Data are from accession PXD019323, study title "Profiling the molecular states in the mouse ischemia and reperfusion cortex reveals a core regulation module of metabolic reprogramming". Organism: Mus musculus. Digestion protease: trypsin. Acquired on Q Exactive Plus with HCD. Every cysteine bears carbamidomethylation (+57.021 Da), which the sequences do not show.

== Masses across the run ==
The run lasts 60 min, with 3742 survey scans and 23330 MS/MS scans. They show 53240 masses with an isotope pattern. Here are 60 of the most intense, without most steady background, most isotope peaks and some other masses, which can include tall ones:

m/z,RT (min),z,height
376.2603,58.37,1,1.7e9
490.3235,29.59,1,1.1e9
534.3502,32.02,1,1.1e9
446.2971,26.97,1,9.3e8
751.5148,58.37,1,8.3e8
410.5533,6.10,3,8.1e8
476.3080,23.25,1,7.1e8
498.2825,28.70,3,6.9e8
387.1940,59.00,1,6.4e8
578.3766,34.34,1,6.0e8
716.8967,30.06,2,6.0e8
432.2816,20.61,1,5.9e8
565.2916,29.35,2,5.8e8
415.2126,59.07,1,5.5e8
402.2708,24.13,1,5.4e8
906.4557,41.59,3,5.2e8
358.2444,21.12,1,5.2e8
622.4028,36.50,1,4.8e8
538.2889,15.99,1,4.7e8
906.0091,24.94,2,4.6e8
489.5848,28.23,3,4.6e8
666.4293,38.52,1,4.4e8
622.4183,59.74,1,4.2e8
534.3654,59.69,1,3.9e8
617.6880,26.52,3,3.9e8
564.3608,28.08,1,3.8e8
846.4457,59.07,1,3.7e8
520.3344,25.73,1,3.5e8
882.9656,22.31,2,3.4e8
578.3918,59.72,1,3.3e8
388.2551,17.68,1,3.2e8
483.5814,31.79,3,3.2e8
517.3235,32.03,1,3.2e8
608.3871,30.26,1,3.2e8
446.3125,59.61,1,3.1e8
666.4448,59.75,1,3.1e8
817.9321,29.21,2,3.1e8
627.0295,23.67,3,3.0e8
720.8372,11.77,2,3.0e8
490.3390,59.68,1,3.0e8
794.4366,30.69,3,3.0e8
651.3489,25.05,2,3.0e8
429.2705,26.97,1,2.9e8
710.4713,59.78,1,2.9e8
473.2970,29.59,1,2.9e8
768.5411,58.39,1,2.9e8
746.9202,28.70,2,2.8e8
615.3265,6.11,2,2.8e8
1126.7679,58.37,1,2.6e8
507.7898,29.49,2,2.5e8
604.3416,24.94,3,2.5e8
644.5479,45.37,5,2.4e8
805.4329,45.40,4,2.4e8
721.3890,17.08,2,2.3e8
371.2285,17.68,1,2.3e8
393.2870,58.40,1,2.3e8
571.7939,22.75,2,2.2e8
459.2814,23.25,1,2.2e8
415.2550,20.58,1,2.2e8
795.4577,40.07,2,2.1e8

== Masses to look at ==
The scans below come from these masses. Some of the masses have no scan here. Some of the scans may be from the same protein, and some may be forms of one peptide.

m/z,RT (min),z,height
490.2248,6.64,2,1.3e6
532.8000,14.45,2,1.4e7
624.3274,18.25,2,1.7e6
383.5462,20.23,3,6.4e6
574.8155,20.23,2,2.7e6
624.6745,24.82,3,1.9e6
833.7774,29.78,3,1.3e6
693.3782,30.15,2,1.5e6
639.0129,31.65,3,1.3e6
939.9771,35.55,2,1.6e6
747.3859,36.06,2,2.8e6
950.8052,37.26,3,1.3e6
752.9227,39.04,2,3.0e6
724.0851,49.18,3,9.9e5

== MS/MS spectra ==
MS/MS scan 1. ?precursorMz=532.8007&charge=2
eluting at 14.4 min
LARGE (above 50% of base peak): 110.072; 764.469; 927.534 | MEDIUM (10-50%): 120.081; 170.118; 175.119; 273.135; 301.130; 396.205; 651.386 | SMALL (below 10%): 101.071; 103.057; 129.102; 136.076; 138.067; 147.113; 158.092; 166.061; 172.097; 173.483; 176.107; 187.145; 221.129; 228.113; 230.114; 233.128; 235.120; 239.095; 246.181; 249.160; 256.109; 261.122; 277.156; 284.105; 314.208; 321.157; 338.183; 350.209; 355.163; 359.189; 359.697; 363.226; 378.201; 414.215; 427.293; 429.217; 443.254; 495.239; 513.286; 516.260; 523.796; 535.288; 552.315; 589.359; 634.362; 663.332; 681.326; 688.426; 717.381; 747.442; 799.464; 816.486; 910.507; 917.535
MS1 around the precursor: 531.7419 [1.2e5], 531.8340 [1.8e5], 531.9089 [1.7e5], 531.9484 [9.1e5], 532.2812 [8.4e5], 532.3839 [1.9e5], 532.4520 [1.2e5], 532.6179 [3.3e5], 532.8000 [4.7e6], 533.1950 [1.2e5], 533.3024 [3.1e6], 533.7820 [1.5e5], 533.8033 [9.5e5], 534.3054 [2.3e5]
Marked peaks:
- 110.072: H immonium
- 927.534: y6
- 764.469: y5
- 273.135: a2
- 301.130: b2
- 651.386: y4
- 175.119: y1
- 396.205: b3-H2O
- 136.076: Y immonium
- 552.315: y3
- 535.288: y3-NH3
- 427.293: int(LVK[hydroxyisobutyryl])
- 321.157: y2-NH3
- 314.208: int(VK[hydroxyisobutyryl])
- 350.209: int(K[hydroxyisobutyryl]Y-CO)
- 277.156: int(YL)
- 338.183: y2
- 523.796: precursor-H2O++
- 414.215: b3
- 249.160: int(YL-CO)
- 378.201: int(K[hydroxyisobutyryl]Y)
- 634.362: y4-NH3
- 910.507: y6-NH3
- 158.092: y1-NH3
- 747.442: y5-NH3
- 513.286: b4
Ranking:
1) HYLVK[hydroxyisobutyryl]YR: 90%
From: Neural cell adhesion molecule 1 (Ncam1, P13595)

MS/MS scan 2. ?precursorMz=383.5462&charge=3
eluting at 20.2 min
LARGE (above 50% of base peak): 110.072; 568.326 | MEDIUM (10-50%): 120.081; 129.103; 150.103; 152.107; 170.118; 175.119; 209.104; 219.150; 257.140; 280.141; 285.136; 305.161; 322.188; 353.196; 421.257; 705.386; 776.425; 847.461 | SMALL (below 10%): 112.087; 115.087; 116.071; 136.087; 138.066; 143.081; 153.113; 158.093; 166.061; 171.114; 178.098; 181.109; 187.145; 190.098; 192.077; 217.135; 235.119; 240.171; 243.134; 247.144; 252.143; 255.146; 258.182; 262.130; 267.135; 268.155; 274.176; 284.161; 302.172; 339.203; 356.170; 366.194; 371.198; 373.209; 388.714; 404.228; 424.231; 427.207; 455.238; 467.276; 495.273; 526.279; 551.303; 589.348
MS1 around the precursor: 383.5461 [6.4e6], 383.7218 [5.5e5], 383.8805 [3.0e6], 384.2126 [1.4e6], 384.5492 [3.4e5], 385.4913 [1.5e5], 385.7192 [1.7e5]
Marked peaks:
- 110.072: H immonium
- 568.326: y4
- 120.081: F immonium
- 421.257: y3
- 353.196: y5++
- 175.119: y1
- 305.161: y2-NH3
- 322.188: y2
- 705.386: y5
- 280.141: int(AAH)
- 847.461: y7
- 209.104: int(AH)
- 219.150: int(FV-CO)
- 776.425: y6
- 285.136: int(HF)
- 257.140: int(HF-CO)
- 247.144: int(FV)
- 158.093: y1-NH3
- 115.087: int(AA-CO)
- 181.109: int(AH-CO)
- 356.170: int(AHF)
- 373.209: b3
- 388.714: y6++
- 302.172: b2
- 424.231: y7++
- 551.303: y4-NH3
- 427.207: int(AAHF)
- 112.087: R-NH3 immonium
- 404.228: y3-NH3
- 284.161: b2-H2O
- 455.238: int(AHFV)
- 143.081: int(AA)
- 274.176: a2
Ranking:
1) SK[hydroxyisobutyryl]AAHFVFR: 90%
From: Neural cell adhesion molecule 1 (Ncam1, P13595)

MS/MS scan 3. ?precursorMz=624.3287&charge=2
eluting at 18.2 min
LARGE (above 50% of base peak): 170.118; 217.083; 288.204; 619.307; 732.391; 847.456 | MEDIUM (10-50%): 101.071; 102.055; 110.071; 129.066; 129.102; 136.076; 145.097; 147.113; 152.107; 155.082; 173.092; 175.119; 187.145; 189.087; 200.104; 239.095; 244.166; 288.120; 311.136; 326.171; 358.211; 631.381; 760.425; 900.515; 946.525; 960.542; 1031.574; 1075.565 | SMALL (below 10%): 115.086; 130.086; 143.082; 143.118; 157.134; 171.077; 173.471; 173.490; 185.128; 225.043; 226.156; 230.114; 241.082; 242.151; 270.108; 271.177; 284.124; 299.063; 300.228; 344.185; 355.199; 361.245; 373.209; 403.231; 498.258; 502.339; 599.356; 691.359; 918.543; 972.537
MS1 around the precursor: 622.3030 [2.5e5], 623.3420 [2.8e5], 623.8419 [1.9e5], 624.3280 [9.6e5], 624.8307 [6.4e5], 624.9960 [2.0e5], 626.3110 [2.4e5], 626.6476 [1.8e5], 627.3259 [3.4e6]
Marked peaks:
- 847.456: y6
- 288.204: y2
- 217.083: b2
- 288.120: b3
- 175.119: y1
- 960.542: y7
- 1031.574: y8
- 760.425: y5
- 102.055: E immonium
- 189.087: a2
- 631.381: y4
- 502.339: y3
- 271.177: y2-NH3
- 270.108: b3-H2O
Ranking:
1) TDAISEEK[hydroxyisobutyryl]LR: 90%
From: small monomeric GTPase (Sar1a, Q99JZ4)

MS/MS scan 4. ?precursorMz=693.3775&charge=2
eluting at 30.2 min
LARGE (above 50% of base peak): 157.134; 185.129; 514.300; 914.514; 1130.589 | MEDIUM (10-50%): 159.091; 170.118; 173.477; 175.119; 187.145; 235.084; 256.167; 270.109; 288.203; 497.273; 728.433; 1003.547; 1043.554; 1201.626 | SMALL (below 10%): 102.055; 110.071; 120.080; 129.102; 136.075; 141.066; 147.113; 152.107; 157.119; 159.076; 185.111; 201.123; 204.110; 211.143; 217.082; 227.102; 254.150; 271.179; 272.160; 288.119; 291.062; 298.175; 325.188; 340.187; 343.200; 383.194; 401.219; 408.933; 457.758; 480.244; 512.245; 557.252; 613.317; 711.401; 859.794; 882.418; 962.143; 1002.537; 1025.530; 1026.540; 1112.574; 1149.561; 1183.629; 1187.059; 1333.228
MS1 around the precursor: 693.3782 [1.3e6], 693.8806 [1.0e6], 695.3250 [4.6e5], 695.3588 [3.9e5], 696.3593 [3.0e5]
Marked peaks:
- 514.300: y4
- 914.514: y6
- 157.134: a2
- 185.129: b2
- 1130.589: y8
- 1201.626: y9
- 728.433: y5
- 288.203: y2
- 1043.554: y7
- 175.119: y1
- 159.091: W immonium
- 497.273: y4-NH3
- 256.167: b3
- 270.109: int(ASE-H2O)
- 159.076: int(AS)
- 288.119: int(ASE)
- 272.160: int(LAS)
- 227.102: int(PE)
- 1112.574: y8-H2O
- 325.188: b4-H2O
- 343.200: b4
- 401.219: int(WK[hydroxyisobutyryl])
- 102.055: E immonium
- 711.401: y5-NH3
- 457.758: y6++
- 217.082: int(SE)
- 141.066: int(AS-H2O)
- 340.187: int(PEI)
- 271.179: y2-NH3
- 254.150: int(LAS-H2O)
Ranking:
1) ALASEWK[hydroxyisobutyryl]PEIR: 90%
From: Neural cell adhesion molecule 1 (Ncam1, P13595)

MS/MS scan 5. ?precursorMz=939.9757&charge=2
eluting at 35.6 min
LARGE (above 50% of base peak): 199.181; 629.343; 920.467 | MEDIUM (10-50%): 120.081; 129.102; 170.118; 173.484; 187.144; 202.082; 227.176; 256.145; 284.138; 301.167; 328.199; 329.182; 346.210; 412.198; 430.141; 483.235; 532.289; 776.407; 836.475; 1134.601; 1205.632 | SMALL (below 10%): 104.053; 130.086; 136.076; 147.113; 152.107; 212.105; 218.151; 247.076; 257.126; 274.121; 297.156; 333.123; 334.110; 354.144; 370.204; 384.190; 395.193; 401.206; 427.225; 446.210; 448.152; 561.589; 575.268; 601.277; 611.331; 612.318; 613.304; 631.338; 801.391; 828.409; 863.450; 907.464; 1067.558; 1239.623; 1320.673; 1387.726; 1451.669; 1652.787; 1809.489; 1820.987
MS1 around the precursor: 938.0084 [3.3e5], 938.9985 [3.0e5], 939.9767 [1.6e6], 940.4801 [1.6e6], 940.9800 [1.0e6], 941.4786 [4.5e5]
Marked peaks:
- 629.343: y5
- 199.181: a2
- 920.467: y8
- 412.198: int(PWQ)
- 329.182: y3-NH3
- 346.210: y3
- 776.407: y6
- 284.138: int(PW)
- 483.235: int(PWQA)
- 1134.601: y9
- 227.176: b2
- 1205.632: y10
- 202.082: int(GGS)
- 328.199: y3-H2O
- 532.289: y4
- 256.145: int(PW-CO)
- 129.102: y1-H2O
- 120.081: F immonium
- 218.151: y2
- 1320.673: y11
- 334.110: int(SMD)
- 147.113: y1
- 1652.787: y15
- 612.318: y5-NH3
- 863.450: y7
- 104.053: M immonium
- 333.123: int(GGSM)
- 401.206: int(DAK[hydroxyisobutyryl])
- 247.076: int(MD)
- 130.086: y1-NH3
Ranking:
1) IIGGSMDAK[hydroxyisobutyryl]GSFPWQAK: 90%
From: Haptoglobin (Hp, Q61646)

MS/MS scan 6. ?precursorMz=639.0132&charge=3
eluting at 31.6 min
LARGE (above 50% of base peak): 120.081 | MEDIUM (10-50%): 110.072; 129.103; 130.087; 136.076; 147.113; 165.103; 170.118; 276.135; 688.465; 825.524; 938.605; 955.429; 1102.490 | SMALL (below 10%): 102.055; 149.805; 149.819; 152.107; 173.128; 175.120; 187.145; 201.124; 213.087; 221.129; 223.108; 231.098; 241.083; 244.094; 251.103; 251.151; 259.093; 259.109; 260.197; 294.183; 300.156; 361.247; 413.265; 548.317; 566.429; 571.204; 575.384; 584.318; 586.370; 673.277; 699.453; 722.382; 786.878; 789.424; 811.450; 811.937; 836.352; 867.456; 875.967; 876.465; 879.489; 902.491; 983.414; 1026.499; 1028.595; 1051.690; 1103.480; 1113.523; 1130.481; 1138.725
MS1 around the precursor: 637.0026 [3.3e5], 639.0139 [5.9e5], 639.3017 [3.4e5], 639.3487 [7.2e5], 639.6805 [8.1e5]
Marked peaks:
- 120.081: F immonium
- 147.113: y1
- 825.524: y6
- 129.103: y1-H2O
- 130.087: y1-NH3
- 938.605: y7
- 276.135: b2
- 110.072: H immonium
- 688.465: y5
- 241.083: int(EE-H2O)
- 575.384: y4
- 102.055: E immonium
- 201.124: int(SL)
- 361.247: y3
- 244.094: int(EN)
- 231.098: int(EE-CO)
- 1138.725: y9
- 259.093: int(EE)
- 811.450: y13-H2O++
- 251.151: int(LH)
- 260.197: y2
- 876.465: b14-H2O++ iso1
- 413.265: y6++
- 259.109: b2-NH3
- 875.967: b14-H2O++
- 1051.690: y8
- 811.937: y13-NH3++
- 173.128: int(SL-CO)
Ranking:
1) FQEEENSLLHLK[hydroxyisobutyryl]TIK: 90%
From: Serum paraoxonase/arylesterase 2 (Pon2, Q62086)

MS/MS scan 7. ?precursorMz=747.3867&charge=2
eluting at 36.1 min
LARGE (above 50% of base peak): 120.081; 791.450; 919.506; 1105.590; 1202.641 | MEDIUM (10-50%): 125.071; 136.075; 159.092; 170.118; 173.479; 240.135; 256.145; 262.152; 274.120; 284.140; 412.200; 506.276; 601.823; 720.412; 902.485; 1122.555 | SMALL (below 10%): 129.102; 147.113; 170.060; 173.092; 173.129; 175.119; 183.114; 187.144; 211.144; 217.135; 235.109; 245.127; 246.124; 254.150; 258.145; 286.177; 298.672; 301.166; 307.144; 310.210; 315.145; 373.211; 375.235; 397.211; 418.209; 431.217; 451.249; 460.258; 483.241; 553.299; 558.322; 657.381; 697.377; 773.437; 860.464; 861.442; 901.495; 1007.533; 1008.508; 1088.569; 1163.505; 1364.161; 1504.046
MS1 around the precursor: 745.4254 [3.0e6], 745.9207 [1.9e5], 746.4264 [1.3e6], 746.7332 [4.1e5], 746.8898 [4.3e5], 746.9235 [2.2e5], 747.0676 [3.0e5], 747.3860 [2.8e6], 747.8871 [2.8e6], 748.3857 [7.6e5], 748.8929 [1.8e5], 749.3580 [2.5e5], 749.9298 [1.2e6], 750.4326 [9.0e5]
Marked peaks:
- 120.081: F immonium
- 919.506: y7
- 1202.641: y9
- 791.450: y6
- 1105.590: y8
- 284.140: int(PW)
- 256.145: int(PW-CO)
- 720.412: y5
- 902.485: y7-NH3
- 412.200: int(PWQ)
- 159.092: W immonium
- 262.152: y2
- 601.823: y9++
- 506.276: y4
- 274.120: b3-H2O
- 175.119: y1
- 315.145: int(WQ)
- 375.235: y3
- 901.495: y7-H2O
- 245.127: y2-NH3
- 451.249: y7-H2O++
- 553.299: y8++
- 286.177: int(AK[hydroxyisobutyryl])
- 773.437: y6-H2O
- 235.109: int(SF)
- 1088.569: y8-NH3
- 460.258: y7++
Ranking:
1) GSFPWQAK[hydroxyisobutyryl]MISR: 90%
From: Haptoglobin (Hp, Q61646)

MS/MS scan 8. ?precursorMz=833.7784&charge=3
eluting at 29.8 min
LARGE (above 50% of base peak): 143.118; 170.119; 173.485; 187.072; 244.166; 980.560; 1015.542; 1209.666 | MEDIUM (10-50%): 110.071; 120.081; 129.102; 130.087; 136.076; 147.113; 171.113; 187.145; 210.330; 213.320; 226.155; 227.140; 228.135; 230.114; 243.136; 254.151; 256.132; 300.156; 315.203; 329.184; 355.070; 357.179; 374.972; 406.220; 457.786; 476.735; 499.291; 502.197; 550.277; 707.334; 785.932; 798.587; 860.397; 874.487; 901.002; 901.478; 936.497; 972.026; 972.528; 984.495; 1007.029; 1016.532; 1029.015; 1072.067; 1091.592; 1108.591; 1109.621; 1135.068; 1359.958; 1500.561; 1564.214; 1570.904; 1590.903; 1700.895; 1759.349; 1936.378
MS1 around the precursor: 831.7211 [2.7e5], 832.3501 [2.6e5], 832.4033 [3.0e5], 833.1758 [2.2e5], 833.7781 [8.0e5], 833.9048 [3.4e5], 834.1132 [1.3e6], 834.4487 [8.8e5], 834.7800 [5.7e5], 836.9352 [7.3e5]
Marked peaks:
- 244.166: y2
- 143.118: a2
- 980.560: y9
- 187.072: int(GE)
- 1209.666: y11
- 1015.542: y18++
- 228.135: b3
- 329.184: a4
- 171.113: b2
- 936.497: b17++
- 357.179: b4
- 499.291: y5
- 129.102: y1-H2O
- 300.156: int(LGE)
- 972.528: y17++ iso1
- 226.155: y2-H2O
- 1007.029: y18-NH3++
- 785.932: y13++
- 147.113: y1
- 315.203: y3
- 1108.591: y10
- 1091.592: y10-NH3
- 230.114: int(TQ)
- 227.140: y2-NH3
- 130.087: y1-NH3
- 1072.067: y19++
- 243.136: int(EI)
- 120.081: F immonium
- 972.026: y17++
Ranking:
1) GLGEISAATEFK[hydroxyisobutyryl]TQPVREPSAPK: 90%
From: Neural cell adhesion molecule 1 (Ncam1, P13595)

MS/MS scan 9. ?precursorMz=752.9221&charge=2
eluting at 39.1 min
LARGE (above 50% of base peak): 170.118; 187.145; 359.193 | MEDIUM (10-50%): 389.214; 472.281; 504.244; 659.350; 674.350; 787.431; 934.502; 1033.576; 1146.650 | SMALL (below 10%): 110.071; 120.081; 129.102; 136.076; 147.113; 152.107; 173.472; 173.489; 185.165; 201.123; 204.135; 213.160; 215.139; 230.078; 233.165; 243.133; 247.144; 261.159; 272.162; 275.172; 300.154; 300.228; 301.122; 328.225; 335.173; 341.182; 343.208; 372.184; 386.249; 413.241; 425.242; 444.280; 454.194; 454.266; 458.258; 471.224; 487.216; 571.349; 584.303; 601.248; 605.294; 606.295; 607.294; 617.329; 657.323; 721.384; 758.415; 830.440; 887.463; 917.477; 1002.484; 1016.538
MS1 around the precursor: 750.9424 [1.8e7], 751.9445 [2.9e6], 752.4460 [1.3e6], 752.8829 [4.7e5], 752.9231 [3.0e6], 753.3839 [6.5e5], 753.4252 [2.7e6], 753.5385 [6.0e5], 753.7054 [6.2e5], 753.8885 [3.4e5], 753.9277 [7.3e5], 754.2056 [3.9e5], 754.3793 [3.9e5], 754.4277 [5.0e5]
Marked peaks:
- 359.193: b3
- 934.502: y9
- 674.350: y7
- 1033.576: y10
- 787.431: y8
- 389.214: y4
- 472.281: b4
- 504.244: y5
- 1146.650: y11
- 275.172: y3
- 185.165: int(LV-CO)
- 204.135: y2
- 213.160: int(LV)
- 120.081: F immonium
- 617.329: y6
- 341.182: b3-H2O
- 657.323: y7-NH3
- 328.225: int(K[hydroxyisobutyryl]L)
- 300.228: int(K[hydroxyisobutyryl]L-CO)
- 129.102: y1-H2O
- 272.162: int(GK[hydroxyisobutyryl])
- 261.159: int(FL)
- 147.113: y1
- 230.078: int(DN)
- 233.165: int(FL-CO)
- 487.216: y5-NH3
- 917.477: y9-NH3
- 372.184: y4-NH3
- 247.144: int(VF)
- 444.280: a4
- 571.349: b5
- 1016.538: y10-NH3
- 454.266: b4-H2O
Ranking:
1) SGK[hydroxyisobutyryl]LVFLGLDNAGK: 90%
From: small monomeric GTPase (Sar1a, Q99JZ4) (or a close relative)

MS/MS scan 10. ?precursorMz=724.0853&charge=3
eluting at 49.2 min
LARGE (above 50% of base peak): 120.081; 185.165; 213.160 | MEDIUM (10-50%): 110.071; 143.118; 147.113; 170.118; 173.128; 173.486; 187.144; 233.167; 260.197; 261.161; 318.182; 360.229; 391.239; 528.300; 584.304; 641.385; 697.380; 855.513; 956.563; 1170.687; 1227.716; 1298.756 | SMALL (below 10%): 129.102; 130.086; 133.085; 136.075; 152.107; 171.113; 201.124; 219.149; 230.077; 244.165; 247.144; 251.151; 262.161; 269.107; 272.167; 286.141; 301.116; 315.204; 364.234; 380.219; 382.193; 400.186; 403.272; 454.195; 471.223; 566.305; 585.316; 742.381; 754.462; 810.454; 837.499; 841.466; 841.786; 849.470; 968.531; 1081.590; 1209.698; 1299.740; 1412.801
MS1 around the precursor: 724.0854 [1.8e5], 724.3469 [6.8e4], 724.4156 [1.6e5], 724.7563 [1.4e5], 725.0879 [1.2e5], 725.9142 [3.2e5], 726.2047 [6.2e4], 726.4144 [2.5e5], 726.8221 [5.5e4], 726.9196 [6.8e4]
Marked peaks:
- 185.165: a2
- 120.081: F immonium
- 213.160: b2
- 956.563: y8
- 1227.716: y10
- 233.167: int(FL-CO)
- 528.300: y4
- 641.385: y5
- 318.182: int(FLG)
- 855.513: y7
- 360.229: b3
- 261.161: int(FL)
- 391.239: y3
- 143.118: int(LG-CO)
- 110.071: H immonium
- 147.113: y1
- 1298.756: y11
- 1170.687: y9
- 260.197: y2
- 230.077: int(DN)
- 269.107: int(HM)
- 171.113: int(LG)
- 129.102: y1-H2O
- 286.141: int(GLD)
- 382.193: int(LHM)
- 301.116: int(DNA)
- 1412.801: y12
- 130.086: y1-NH3
- 849.470: y15++
- 754.462: y6
- 364.234: int(LLH)
- 400.186: int(GLDN)
- 247.144: int(VF)
- 1209.698: y10-H2O
- 837.499: y7-H2O
- 219.149: int(VF-CO)
- 251.151: int(LH)
Ranking:
1) LVFLGLDNAGK[hydroxyisobutyryl]TTLLHMLK: 90%
From: small monomeric GTPase (Sar1a, Q99JZ4)

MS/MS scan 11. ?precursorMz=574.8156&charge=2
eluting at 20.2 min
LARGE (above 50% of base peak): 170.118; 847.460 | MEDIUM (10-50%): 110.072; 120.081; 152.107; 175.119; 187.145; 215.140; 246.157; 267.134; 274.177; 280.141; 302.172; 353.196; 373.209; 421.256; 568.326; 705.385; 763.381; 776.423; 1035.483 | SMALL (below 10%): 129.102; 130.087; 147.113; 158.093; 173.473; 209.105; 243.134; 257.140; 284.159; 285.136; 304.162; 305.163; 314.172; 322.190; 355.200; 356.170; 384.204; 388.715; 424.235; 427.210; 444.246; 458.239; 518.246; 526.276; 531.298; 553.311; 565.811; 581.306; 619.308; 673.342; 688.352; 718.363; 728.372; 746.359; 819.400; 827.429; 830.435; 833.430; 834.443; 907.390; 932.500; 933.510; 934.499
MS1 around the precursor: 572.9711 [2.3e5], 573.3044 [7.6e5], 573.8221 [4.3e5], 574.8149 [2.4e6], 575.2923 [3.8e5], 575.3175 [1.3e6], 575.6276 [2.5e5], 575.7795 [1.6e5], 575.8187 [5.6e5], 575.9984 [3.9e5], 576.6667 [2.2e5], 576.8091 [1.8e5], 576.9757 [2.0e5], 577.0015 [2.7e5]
Same neutral mass as scan 2, at another charge and at about the same time. The peaks in common include scan 2's y3, y4, y5, y5++, y6, y6++, y7 and y7++.
Marked peaks:
- 847.460: y7
- 776.423: y6
- 705.385: y5
- 568.326: y4
- 302.172: b2
- 373.209: b3
- 175.119: y1
- 353.196: y5++
- 110.072: H immonium
- 120.081: F immonium
- 421.256: y3
- 280.141: int(AAH)
- 274.177: a2
- 531.298: y8++
- 322.190: y2
- 424.235: y7++
- 305.163: y2-NH3
- 427.210: int(AAHF)
- 388.715: y6++
- 284.159: b2-H2O
- 209.105: int(AH)
- 356.170: int(AHF)
- 830.435: y7-NH3
- 285.136: int(HF)
- 553.311: a5
- 444.246: b4
- 355.200: b3-H2O
- 565.811: precursor-H2O++
- 581.306: b5
- 688.352: y5-NH3
- 728.372: b6
- 257.140: int(HF-CO)
- 384.204: int(HFV)
- 158.093: y1-NH3
Ranking:
1) SK[hydroxyisobutyryl]AAHFVFR: 90%
From: Neural cell adhesion molecule 1 (Ncam1, P13595)

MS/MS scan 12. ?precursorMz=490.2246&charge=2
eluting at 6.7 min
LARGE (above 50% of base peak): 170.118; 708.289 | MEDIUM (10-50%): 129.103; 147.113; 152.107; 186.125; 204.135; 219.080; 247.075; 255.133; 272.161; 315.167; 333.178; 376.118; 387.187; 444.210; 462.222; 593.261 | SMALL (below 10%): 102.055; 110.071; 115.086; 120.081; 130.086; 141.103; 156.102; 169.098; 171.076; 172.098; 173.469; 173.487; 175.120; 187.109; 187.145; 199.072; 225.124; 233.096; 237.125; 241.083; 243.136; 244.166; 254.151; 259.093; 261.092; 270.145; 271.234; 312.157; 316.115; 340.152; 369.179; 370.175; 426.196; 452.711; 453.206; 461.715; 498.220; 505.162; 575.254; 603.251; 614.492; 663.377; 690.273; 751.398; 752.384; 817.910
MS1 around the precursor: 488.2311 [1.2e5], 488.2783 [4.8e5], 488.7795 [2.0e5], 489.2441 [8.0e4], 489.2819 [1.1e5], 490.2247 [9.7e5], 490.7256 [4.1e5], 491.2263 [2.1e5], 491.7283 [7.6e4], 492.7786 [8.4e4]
Marked peaks:
- 708.289: y6
- 204.135: y2
- 315.167: y3-H2O
- 129.103: y1-H2O
- 333.178: y3
- 593.261: y5
- 219.080: int(DM-CO)
- 247.075: int(DM)
- 462.222: y4
- 255.133: b2-NH3
- 376.118: int(DME)
- 147.113: y1
- 272.161: b2
- 444.210: y4-H2O
- 186.125: y2-H2O
- 387.187: b3
- 244.166: a2
- 254.151: b2-H2O
- 130.086: y1-NH3
- 259.093: int(EE)
- 690.273: y6-H2O
- 261.092: int(ME)
- 369.179: b3-H2O
- 241.083: int(EE-H2O)
- 505.162: int(DMEE)
- 102.055: E immonium
- 461.715: y7++
- 187.109: y2-NH3
- 316.115: int(EEG)
- 233.096: int(ME-CO)
- 575.254: y5-H2O
- 452.711: y7-H2O++
- 453.206: y7-NH3++
Ranking:
1) GK[hydroxyisobutyryl]DMEEGK: 90%
From: Neural cell adhesion molecule 1 (Ncam1, P13595)

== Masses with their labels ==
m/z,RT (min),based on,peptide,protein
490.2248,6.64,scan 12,GK[hydroxyisobutyryl]DMEEGK,Ncam1
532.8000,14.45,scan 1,HYLVK[hydroxyisobutyryl]YR,Ncam1
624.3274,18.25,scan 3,TDAISEEK[hydroxyisobutyryl]LR,Sar1a
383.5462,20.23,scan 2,SK[hydroxyisobutyryl]AAHFVFR,Ncam1
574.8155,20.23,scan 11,SK[hydroxyisobutyryl]AAHFVFR,Ncam1
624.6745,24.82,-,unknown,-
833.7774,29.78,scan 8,GLGEISAATEFK[hydroxyisobutyryl]TQPVREPSAPK,Ncam1
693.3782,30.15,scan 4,ALASEWK[hydroxyisobutyryl]PEIR,Ncam1
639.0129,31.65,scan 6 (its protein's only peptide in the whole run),FQEEENSLLHLK[hydroxyisobutyryl]TIK,Pon2 (rests on one peptide)
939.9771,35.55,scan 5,IIGGSMDAK[hydroxyisobutyryl]GSFPWQAK,Hp
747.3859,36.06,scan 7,GSFPWQAK[hydroxyisobutyryl]MISR,Hp
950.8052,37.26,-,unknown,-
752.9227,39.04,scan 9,SGK[hydroxyisobutyryl]LVFLGLDNAGK,Sar1a (or a close relative)
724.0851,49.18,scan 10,LVFLGLDNAGK[hydroxyisobutyryl]TTLLHMLK,Sar1a

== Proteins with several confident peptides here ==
- Scans 1, 2, 4, 8, 11 and 12: 5 peptides of Neural cell adhesion molecule 1 (Ncam1, P13595). These scans cover residues 584-606, 634-651, 683-691 and 759-766 of its 1115 residues.
- Scans 3, 9 and 10: 3 peptides of small monomeric GTPase (Sar1a, Q99JZ4). These scans cover residues 25-46 and 139-148 of its 198 residues. 1 of the peptides could also come from a close relative.
- Scans 5 and 7: 2 peptides of Haptoglobin (Hp, Q61646). These scans cover residues 103-123 of its 347 residues.